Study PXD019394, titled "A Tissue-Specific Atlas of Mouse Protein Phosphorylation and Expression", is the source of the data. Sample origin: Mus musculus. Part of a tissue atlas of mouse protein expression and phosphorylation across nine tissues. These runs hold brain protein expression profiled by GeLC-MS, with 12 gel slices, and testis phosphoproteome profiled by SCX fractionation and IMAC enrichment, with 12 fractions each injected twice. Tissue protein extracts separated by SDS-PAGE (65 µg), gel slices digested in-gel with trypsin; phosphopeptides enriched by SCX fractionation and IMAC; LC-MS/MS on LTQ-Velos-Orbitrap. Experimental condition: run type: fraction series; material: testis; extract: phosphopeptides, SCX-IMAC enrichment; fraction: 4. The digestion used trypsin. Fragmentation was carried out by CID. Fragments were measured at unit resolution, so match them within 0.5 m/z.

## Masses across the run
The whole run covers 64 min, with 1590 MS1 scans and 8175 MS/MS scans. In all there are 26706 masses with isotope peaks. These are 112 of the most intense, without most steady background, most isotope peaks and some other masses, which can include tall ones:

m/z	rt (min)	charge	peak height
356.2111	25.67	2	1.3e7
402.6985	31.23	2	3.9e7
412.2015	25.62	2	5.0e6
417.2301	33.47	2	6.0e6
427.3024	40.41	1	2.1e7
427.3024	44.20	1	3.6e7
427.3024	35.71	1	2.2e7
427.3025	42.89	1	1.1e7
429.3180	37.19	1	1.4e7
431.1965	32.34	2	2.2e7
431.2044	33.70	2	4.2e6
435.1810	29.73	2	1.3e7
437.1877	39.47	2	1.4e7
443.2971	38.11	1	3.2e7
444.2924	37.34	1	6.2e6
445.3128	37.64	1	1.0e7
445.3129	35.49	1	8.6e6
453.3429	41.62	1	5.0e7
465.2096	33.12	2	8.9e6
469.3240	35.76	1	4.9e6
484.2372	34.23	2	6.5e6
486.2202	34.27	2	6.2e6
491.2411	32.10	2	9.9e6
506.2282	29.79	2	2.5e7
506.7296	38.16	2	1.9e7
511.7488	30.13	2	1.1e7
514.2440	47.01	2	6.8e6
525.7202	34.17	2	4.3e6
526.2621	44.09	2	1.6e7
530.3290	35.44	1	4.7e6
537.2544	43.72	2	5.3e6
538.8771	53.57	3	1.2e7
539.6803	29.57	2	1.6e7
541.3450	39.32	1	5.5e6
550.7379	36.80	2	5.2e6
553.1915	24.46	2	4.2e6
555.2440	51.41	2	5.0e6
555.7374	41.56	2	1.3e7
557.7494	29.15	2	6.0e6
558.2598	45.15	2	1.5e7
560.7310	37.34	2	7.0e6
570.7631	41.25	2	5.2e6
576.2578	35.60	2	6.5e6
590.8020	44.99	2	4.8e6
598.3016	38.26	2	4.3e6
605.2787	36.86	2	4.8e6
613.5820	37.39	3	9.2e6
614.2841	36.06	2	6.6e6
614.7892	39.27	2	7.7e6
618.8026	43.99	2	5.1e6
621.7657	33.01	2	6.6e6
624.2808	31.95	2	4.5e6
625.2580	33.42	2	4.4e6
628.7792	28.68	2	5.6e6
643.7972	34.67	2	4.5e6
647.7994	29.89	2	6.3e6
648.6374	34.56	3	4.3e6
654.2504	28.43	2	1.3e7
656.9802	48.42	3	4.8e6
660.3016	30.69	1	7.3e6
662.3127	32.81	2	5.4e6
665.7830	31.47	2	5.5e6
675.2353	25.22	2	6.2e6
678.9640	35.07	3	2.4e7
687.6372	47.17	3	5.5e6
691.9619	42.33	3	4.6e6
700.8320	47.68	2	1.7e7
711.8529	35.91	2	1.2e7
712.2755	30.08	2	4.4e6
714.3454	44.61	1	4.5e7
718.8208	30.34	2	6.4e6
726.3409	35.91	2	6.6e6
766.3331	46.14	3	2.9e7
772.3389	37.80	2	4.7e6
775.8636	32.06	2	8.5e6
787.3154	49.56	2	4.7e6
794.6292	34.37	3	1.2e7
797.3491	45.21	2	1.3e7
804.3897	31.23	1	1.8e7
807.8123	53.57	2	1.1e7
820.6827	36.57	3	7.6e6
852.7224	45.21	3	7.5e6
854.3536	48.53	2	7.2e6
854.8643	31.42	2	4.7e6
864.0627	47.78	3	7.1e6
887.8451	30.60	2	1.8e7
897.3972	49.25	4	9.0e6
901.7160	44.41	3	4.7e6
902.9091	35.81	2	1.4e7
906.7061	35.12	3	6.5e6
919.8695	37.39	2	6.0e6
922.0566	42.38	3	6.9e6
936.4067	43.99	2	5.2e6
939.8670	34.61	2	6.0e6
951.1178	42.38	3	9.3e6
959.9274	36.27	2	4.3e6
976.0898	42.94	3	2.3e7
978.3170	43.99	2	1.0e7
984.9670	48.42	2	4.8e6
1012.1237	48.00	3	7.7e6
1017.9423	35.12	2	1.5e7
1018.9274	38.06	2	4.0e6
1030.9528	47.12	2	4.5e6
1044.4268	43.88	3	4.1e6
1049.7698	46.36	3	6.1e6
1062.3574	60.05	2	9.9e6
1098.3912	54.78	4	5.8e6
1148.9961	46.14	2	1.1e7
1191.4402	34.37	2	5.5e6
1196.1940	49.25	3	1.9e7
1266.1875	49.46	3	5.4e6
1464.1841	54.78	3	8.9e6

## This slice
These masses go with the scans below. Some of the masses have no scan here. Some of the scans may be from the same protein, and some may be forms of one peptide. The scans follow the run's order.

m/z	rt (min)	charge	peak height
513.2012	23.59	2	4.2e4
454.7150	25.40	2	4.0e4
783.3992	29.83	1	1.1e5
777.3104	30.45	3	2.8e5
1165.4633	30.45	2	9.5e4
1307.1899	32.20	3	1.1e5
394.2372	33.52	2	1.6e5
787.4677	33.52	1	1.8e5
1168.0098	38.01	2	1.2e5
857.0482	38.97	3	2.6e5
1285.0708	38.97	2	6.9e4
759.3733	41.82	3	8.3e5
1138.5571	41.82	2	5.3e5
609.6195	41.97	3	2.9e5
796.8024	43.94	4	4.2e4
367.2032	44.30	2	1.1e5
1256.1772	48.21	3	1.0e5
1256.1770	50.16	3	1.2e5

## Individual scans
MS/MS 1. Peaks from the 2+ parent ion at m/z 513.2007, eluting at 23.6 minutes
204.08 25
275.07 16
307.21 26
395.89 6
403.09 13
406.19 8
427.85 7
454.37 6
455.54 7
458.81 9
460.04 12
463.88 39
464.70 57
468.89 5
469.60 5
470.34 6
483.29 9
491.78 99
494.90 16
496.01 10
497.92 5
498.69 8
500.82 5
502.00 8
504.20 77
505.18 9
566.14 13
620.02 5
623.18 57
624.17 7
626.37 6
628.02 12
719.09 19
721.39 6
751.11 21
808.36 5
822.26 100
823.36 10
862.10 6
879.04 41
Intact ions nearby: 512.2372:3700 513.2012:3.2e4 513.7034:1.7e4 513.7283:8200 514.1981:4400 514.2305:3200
Ranking: {"[Carbamyl]-C[Carbamidomethyl]AQGC[Carbamidomethyl]VC[Carbamidomethyl]K": "good"}
Source protein: Metallothionein-1 (Mt1, P02802)
Assignments:
204.08 → b1
275.07 → b2
307.21 → y2
403.09 → b3
406.19 → y3
460.04 → b4
504.20 → precursor-H2O^2
566.14 → y4
620.02 → b5
623.18 → y5
624.17 → y5 iso1
719.09 → b6
751.11 → y6
822.26 → y7
823.36 → y7 iso1
862.10 → b7-NH3
879.04 → b7

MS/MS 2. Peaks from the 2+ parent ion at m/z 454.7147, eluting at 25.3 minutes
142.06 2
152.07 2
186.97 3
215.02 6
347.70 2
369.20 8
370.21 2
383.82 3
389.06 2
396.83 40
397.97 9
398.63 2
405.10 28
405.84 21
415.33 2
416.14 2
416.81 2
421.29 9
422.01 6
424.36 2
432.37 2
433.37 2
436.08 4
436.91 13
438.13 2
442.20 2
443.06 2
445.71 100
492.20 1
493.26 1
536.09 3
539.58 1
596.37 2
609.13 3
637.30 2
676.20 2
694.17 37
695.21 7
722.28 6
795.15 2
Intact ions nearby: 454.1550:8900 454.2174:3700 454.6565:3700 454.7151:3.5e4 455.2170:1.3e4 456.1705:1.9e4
Ranking: {"LTGTS[Phospho]PPR": "fair"}
Source protein: X-ray radiation resistance-associated protein 1 (Xrra1, A0A991ENW4), if the peptide is right
Assignments:
186.97 → a2
215.02 → b2
347.70 → y6^2
369.20 → y3
370.21 → y3 iso1
405.84 → precursor-H3PO4^2
438.13 → y4-H3PO4
442.20 → b5-H3PO4
445.71 → precursor-H2O^2
536.09 → y4
596.37 → y6-H3PO4
609.13 → a6
694.17 → y6
695.21 → y6 iso1
795.15 → y7

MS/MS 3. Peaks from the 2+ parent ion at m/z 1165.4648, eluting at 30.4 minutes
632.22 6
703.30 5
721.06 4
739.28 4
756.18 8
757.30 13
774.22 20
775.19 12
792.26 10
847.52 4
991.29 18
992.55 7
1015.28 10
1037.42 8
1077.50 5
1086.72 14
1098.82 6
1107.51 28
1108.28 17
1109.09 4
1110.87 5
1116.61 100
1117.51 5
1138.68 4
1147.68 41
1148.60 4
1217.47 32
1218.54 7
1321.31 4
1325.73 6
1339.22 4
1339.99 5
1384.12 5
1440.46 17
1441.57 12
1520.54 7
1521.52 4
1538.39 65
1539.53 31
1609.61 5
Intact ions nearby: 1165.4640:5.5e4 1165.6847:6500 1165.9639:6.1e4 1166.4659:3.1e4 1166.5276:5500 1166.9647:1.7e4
Ranking: {"ASGSGSC[Carbamidomethyl]NAPGS[Phospho]PEGSSQLC[Carbamidomethyl]SPR": "good"}
Source protein: Bridging integrator 2 (Bin2, D3Z6Q9)
Assignments:
632.22 → y5
703.30 → b8-H2O
756.18 → y15-H3PO4^2
774.22 → b9-H2O
792.26 → b9
847.52 → y7
991.29 → y9
1015.28 → b12-H3PO4
1037.42 → y21-H3PO4^2
1077.50 → y21-H2O^2
1086.72 → y21^2
1116.61 → precursor-H3PO4^2
1217.47 → y11
1218.54 → y11 iso1
1321.31 → b14-H2O
1339.22 → b14
1440.46 → y14-H3PO4
1520.54 → y14-H2O
1538.39 → y14
1539.53 → y14 iso1
1609.61 → y15

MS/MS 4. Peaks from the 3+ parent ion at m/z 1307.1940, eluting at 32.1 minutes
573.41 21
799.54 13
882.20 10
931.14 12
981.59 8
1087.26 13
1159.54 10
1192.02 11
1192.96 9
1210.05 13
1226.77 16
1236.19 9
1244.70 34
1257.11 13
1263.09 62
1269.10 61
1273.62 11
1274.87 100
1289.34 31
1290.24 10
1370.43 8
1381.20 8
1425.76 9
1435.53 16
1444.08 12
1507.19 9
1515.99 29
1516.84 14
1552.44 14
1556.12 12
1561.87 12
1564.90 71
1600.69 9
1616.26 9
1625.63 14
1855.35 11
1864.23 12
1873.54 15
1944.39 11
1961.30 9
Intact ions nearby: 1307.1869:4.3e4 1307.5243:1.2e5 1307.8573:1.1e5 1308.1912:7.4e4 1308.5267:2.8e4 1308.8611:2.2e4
Ranking: {"ASGSGSC[Carbamidomethyl]NAPGSPEGSSQLC[Carbamidomethyl]S[Phospho]PRAS[Phospho]PDASSNPEPAETR": "tentative", "ASGSGSC[Carbamidomethyl]NAPGSPEGSS[Phospho]QLC[Carbamidomethyl]SPRAS[Phospho]PDASSNPEPAETR": "speculative"}
These differ only in where the modification sits.
Source protein: Bridging integrator 2 (Bin2, D3Z6Q9), if the peptide is right
Assignments (first sequence):
573.41 → y5
799.54 → y7
1192.02 → b24^2
1210.05 → y22-H3PO4^2
1226.77 → b25-H3PO4^2
1273.62 → y12
1274.87 → precursor-H3PO4^3
1444.08 → y26^2
1507.19 → y28-H2O^2
1515.99 → y29-H3PO4^2 or y28^2
1552.44 → b31-H2O^2
1564.90 → y29^2
1625.63 → b33-H3PO4^2
1864.23 → b37-H2O^2
1873.54 → b37^2

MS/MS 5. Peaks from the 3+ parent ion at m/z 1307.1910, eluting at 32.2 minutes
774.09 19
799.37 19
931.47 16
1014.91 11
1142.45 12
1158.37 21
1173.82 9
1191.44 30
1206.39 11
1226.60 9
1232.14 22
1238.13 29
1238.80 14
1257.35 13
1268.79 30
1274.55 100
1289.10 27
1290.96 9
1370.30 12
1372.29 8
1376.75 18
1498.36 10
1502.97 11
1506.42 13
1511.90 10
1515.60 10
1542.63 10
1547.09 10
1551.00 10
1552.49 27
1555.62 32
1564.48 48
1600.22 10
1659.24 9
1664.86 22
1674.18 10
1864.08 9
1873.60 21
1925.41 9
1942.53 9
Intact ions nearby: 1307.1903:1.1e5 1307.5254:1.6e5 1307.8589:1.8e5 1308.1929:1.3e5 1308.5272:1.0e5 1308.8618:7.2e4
Ranking: {"ASGSGSC[Carbamidomethyl]NAPGS[Phospho]PEGSSQLC[Carbamidomethyl]SPRAS[Phospho]PDASSNPEPAETR": "speculative", "ASGSGSC[Carbamidomethyl]NAPGSPEGSSQLC[Carbamidomethyl]S[Phospho]PRAS[Phospho]PDASSNPEPAETR": "speculative", "ASGSGSC[Carbamidomethyl]NAPGS[Phospho]PEGSS[Phospho]QLC[Carbamidomethyl]SPRASPDASSNPEPAETR": "speculative", "ASGSGSC[Carbamidomethyl]NAPGS[Phospho]PEGS[Phospho]SQLC[Carbamidomethyl]SPRASPDASSNPEPAETR": "speculative"}
These differ only in where the modification sits.
Source protein: Bridging integrator 2 (Bin2, D3Z6Q9), if the peptide is right
Assignments (first sequence):
774.09 → b9-H2O
799.37 → y7
931.47 → y17^2
1158.37 → y11
1206.39 → y34^3
1226.60 → b25-H3PO4^2
1274.55 → precursor-H3PO4^3
1290.96 → y24^2
1370.30 → y13
1372.29 → b27-H2O^2
1511.90 → b31-H3PO4^2
1515.60 → y29-H3PO4^2
1551.00 → y30-H3PO4^2
1555.62 → y29-H2O^2
1564.48 → y29^2
1600.22 → y30^2
1674.18 → b33^2
1864.08 → b37-H2O^2
1873.60 → b20-H3PO4 or b37^2

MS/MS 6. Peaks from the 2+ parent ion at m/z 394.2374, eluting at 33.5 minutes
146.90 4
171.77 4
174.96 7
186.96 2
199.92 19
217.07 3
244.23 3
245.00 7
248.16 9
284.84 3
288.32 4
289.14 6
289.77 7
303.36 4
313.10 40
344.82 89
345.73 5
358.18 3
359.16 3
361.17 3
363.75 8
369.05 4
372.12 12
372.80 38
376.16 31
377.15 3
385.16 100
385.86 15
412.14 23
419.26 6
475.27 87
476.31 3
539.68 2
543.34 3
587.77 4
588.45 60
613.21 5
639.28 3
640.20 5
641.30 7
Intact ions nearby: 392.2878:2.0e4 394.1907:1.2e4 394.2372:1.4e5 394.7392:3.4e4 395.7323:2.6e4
Ranking: {"[Carbamyl]-GVLVQTK": "good"}
Source protein: Histone H1t (H1-6, Q07133)
Assignments:
199.92 → b2
248.16 → y2
313.10 → b3
358.18 → y3-H2O
376.16 → y3
377.15 → y3 iso1
385.16 → precursor-H2O^2
412.14 → b4
475.27 → y4
476.31 → y4 iso1
588.45 → y5
641.30 → b6

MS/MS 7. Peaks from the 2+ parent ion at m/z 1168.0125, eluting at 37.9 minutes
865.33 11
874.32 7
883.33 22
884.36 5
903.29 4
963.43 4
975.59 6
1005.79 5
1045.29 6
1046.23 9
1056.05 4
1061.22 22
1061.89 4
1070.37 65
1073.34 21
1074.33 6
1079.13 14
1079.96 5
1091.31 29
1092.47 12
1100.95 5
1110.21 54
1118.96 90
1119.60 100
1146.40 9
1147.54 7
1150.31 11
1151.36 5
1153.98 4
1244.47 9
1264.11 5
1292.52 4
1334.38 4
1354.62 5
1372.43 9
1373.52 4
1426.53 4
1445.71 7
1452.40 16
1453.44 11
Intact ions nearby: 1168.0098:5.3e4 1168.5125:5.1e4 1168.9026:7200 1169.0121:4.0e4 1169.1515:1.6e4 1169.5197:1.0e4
Ranking: {"[Gln->pyro-Glu]-QRRS[Phospho]S[Phospho]DQAVPAIPTSNSYSK": "speculative", "[Gln->pyro-Glu]-QRRSS[Phospho]DQAVPAIPTSNSYS[Phospho]K": "speculative", "[Gln->pyro-Glu]-QRRS[Phospho]SDQAVPAIPTSNSYS[Phospho]K": "speculative", "[Gln->pyro-Glu]-QRRSS[Phospho]DQAVPAIPTSNS[Phospho]YSK": "speculative"}
These differ only in where the modification sits.
Source protein: Serine/threonine-protein kinase MARK2 (Mark2, Q05512), if the peptide is right
Assignments (first sequence):
865.33 → y8-H2O
883.33 → y8
884.36 → y8 iso1
903.29 → b7-H3PO4
1046.23 → b19-H3PO4^2
1073.34 → b9-H3PO4
1074.33 → b9-H3PO4 iso1
1118.96 → precursor-H3PO4^2
1354.62 → b12-H3PO4
1445.71 → y14-NH3
1452.40 → b12
1453.44 → b12 iso1

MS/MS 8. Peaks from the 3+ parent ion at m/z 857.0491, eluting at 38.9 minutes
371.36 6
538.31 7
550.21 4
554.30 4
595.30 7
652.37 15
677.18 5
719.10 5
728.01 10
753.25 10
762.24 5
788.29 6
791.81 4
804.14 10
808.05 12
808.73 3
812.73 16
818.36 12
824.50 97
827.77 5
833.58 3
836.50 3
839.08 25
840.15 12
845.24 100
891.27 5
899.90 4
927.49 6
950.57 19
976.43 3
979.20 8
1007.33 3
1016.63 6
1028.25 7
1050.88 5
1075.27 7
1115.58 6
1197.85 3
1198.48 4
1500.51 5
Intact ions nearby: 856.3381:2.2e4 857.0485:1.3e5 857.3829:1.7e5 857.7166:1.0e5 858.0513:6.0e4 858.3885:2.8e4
Ranking: {"VAGSEGSSSTLVDYTSTSSTGGS[Phospho]PVR": "good"}
Source protein: E3 ubiquitin-protein ligase RBBP6 (Rbbp6, P97868)
Assignments:
371.36 → y3
538.31 → y4
554.30 → y6-H3PO4
595.30 → y5
652.37 → y6
719.10 → b15-H2O^2
728.01 → b15^2
753.25 → y7
812.73 → b17-H2O^2
824.50 → precursor-H3PO4^3
845.24 → y16-H2O^2 or b10-H2O
899.90 → b19-H2O^2
927.49 → y9
950.57 → b20-H2O^2
976.43 → b11
979.20 → b21-H2O^2
1016.63 → b22^2
1050.88 → b23-H3PO4^2
1115.58 → y11

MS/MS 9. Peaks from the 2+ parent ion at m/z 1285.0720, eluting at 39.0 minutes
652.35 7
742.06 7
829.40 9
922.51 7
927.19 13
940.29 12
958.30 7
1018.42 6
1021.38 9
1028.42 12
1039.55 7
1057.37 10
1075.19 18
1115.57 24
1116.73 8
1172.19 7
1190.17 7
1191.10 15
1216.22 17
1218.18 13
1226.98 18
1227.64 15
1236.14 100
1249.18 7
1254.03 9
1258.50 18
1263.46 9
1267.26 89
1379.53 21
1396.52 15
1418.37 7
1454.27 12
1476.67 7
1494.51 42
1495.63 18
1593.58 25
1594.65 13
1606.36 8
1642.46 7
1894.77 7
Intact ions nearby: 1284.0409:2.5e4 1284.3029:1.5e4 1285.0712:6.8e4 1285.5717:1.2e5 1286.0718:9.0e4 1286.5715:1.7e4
Same neutral mass as scan 8, in a different charge state and at about the same time. Shared peaks include scan 8's y6, y9 and y11.
Ranking: {"VAGSEGSSSTLVDYTSTSSTGGS[Phospho]PVR": "fair", "VAGSEGSSSTLVDYTSTSS[Phospho]TGGSPVR": "speculative"}
These differ only in where the modification sits.
Source protein: E3 ubiquitin-protein ligase RBBP6 (Rbbp6, P97868), if the peptide is right
Assignments (first sequence):
652.35 → y6
742.06 → y8-H3PO4
829.40 → y9-H3PO4
927.19 → y9
958.30 → b11-H2O
1028.42 → y10
1057.37 → b12-H2O
1075.19 → b12
1115.57 → y11
1116.73 → y11 iso1
1191.10 → y24-H2O^2
1216.22 → y12
1236.14 → precursor-H3PO4^2
1379.53 → y13
1396.52 → y14-H3PO4
1476.67 → y14-H2O
1494.51 → y14
1593.58 → y15
1594.65 → y15 iso1
1642.46 → b17
1894.77 → y18

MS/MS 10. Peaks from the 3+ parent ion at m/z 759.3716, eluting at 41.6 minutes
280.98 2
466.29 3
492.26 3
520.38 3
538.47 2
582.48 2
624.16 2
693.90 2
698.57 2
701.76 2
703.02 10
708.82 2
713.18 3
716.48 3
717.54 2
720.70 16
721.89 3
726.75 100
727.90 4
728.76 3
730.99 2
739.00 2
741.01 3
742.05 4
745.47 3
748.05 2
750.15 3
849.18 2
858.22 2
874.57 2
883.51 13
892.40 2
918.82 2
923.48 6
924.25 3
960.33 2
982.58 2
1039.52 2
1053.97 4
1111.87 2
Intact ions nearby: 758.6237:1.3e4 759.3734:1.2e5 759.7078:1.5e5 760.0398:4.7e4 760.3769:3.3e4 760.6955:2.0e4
Ranking: {"[Acetyl]-S[Phospho]ETAPAASSTLVPAPVEKPSSK": "tentative", "[Acetyl]-SET[Phospho]APAASSTLVPAPVEKPSSK": "speculative"}
These differ only in where the modification sits.
Source protein: Histone H1t (H1-6, Q07133), if the peptide is right
Assignments (first sequence):
520.38 → y10^2
703.02 → b15-H3PO4^2
720.70 → y14^2
726.75 → precursor-H3PO4^3
750.15 → b7
883.51 → y18^2

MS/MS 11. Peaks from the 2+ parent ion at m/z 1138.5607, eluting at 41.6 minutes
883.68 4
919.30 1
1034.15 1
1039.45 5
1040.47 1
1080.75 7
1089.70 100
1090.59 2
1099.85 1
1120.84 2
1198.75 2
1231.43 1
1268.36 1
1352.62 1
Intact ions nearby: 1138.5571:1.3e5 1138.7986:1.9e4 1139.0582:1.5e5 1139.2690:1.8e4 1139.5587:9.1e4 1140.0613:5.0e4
Ranking: {"[Acetyl]-S[Phospho]ETAPAASSTLVPAPVEKPSSK": "fair", "[Acetyl]-SET[Phospho]APAASSTLVPAPVEKPSSK": "speculative"}
These differ only in where the modification sits.
Source protein: Histone H1t (H1-6, Q07133), if the peptide is right
Assignments (first sequence):
883.68 → y18^2
1039.45 → y10
1040.47 → b11-H3PO4
1089.70 → precursor-H3PO4^2
1120.84 → y11-H2O

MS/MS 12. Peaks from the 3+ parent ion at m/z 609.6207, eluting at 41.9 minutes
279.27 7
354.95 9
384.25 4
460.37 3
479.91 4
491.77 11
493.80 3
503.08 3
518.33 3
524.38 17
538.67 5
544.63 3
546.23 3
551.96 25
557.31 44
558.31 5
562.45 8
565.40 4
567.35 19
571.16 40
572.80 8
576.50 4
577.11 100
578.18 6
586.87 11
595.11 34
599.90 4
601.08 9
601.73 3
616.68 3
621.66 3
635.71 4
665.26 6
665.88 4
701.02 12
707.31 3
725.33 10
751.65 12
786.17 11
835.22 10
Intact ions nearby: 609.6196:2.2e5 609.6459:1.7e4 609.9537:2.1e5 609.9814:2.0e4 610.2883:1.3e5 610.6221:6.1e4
Ranking: {"ASS[Phospho]TAKVPAS[Phospho]PLPGLDR": "tentative", "AS[Phospho]STAKVPAS[Phospho]PLPGLDR": "speculative", "ASST[Phospho]AKVPAS[Phospho]PLPGLDR": "speculative"}
These differ only in where the modification sits.
Source protein: Serine/threonine-protein kinase MARK2 (Mark2, Q05512)
Assignments (first sequence):
279.27 → y5^2
384.25 → y7^2
460.37 → y4
551.96 → y10^2
557.31 → y5
558.31 → y5 iso1
577.11 → precursor-H3PO4^3
586.87 → b12-H3PO4^2
601.08 → y11^2
665.26 → y12^2
701.02 → y13^2
707.31 → b7-H2O
725.33 → b7
751.65 → y14^2
786.17 → y15-H3PO4^2
835.22 → y15^2

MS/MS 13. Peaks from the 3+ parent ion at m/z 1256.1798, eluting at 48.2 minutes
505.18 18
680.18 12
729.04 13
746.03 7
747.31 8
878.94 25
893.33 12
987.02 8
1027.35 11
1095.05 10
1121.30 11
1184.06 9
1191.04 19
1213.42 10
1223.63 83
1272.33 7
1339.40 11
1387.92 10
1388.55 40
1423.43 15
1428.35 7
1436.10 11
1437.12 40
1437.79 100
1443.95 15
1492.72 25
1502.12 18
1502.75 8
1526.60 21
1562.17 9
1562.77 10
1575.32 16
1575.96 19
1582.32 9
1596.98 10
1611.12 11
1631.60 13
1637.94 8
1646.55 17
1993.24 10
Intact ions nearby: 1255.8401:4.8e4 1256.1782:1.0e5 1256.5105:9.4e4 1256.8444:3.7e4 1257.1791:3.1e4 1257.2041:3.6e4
Ranking: {"ETDEAAFEPDYNESDS[Phospho]ESN[Deamidated]VS[Phospho]VKEEEAVASISK": "speculative", "ETDEAAFEPDYN[Deamidated]ESDS[Phospho]ESNVS[Phospho]VKEEEAVASISK": "speculative", "ETDEAAFEPDYNES[Phospho]DSESNVS[Phospho]VKEEEAVASISK with an M+1 precursor": "speculative"}
Source protein: E3 ubiquitin-protein ligase RBBP6 (Rbbp6, P97868), if the peptide is right
Assignments (first sequence):
505.18 → y5
680.18 → y13-H3PO4^2
729.04 → y13^2
893.33 → b8
1027.35 → y18^2
1184.06 → y21-H2O^2
1213.42 → y32^3
1223.63 → precursor-H3PO4^3
1428.35 → y25-H2O^2
1437.79 → y25^2
1502.12 → y26^2
1526.60 → y27-H3PO4^2
1562.17 → y28-H3PO4^2
1575.96 → y27^2
1582.32 → b27^2
1611.12 → y28^2
1631.60 → b28^2
1637.94 → y29-H2O^2
1646.55 → y29^2

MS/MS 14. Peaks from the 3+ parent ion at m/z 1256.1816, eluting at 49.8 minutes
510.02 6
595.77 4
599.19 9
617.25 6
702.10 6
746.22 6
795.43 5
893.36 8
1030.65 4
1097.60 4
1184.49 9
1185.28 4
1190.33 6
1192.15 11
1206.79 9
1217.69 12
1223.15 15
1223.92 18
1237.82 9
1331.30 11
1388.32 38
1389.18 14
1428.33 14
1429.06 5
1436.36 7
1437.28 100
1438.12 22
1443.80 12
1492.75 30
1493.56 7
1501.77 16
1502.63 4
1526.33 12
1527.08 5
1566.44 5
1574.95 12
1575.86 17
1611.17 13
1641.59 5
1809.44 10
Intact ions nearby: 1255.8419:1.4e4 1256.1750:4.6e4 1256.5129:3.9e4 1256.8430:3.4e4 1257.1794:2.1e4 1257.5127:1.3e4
Ranking: {"ETDEAAFEPDYNES[Phospho]DS[Phospho]ESNVSVKEEEAVASISK with an M+1 precursor": "speculative", "ETDEAAFEPDYNES[Phospho]DSES[Phospho]NVSVKEEEAVASISK with an M+1 precursor": "speculative", "ETDEAAFEPDYNESDS[Phospho]ES[Phospho]NVSVKEEEAVASISK with an M+1 precursor": "speculative", "ETDEAAFEPDYNES[Phospho]DSESNVSVKEEEAVASIS[Phospho]K with an M+1 precursor": "speculative"}
These differ only in where the modification sits.
Source protein: E3 ubiquitin-protein ligase RBBP6 (Rbbp6, P97868), if the peptide is right
Assignments (first sequence):
595.77 → y11^2
599.19 → b6-H2O
617.25 → b6
746.22 → b7-H2O
893.36 → b8
1223.15 → precursor-H3PO4^3
1331.30 → y23^2
1388.32 → y25-H3PO4^2 or y24^2
1428.33 → y25-H2O^2
1437.28 → y25^2
1492.75 → y26-H2O^2
1501.77 → y26^2
1526.33 → y27-H3PO4^2
1574.95 → y27^2

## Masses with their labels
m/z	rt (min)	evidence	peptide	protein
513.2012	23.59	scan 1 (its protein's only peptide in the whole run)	[Carbamyl]-C[Carbamidomethyl]AQGC[Carbamidomethyl]VC[Carbamidomethyl]K	Mt1 (rests on one peptide)
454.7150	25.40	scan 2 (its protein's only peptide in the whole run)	LTGTS[Phospho]PPR (uncertain)	Xrra1, if the peptide is right (rests on one peptide)
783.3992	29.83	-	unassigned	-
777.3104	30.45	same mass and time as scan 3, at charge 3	ASGSGSC[Carbamidomethyl]NAPGS[Phospho]PEGSSQLC[Carbamidomethyl]SPR	Bin2
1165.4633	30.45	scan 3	ASGSGSC[Carbamidomethyl]NAPGS[Phospho]PEGSSQLC[Carbamidomethyl]SPR	Bin2
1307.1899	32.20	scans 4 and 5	ASGSGSC[Carbamidomethyl]NAPGSPEGSSQLC[Carbamidomethyl]S[Phospho]PRAS[Phospho]PDASSNPEPAETR (uncertain)	Bin2, if the peptide is right
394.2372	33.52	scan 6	[Carbamyl]-GVLVQTK	H1-6
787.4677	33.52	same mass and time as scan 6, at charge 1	[Carbamyl]-GVLVQTK	H1-6
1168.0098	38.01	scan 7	[Gln->pyro-Glu]-QRRS[Phospho]S[Phospho]DQAVPAIPTSNSYSK (only a guess)	Mark2, if the peptide is right
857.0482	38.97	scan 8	VAGSEGSSSTLVDYTSTSSTGGS[Phospho]PVR	Rbbp6
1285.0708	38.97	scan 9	VAGSEGSSSTLVDYTSTSSTGGS[Phospho]PVR (uncertain)	Rbbp6, if the peptide is right
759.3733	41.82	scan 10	[Acetyl]-S[Phospho]ETAPAASSTLVPAPVEKPSSK (uncertain)	H1-6, if the peptide is right
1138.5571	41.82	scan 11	[Acetyl]-S[Phospho]ETAPAASSTLVPAPVEKPSSK (uncertain)	H1-6, if the peptide is right
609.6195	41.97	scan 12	ASS[Phospho]TAKVPAS[Phospho]PLPGLDR (site uncertain)	Mark2
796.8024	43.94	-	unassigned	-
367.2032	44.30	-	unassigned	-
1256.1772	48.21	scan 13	ETDEAAFEPDYNESDS[Phospho]ESN[Deamidated]VS[Phospho]VKEEEAVASISK (only a guess)	Rbbp6, if the peptide is right
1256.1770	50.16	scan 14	ETDEAAFEPDYNES[Phospho]DS[Phospho]ESNVSVKEEEAVASISK with an M+1 precursor (only a guess)	Rbbp6, if the peptide is right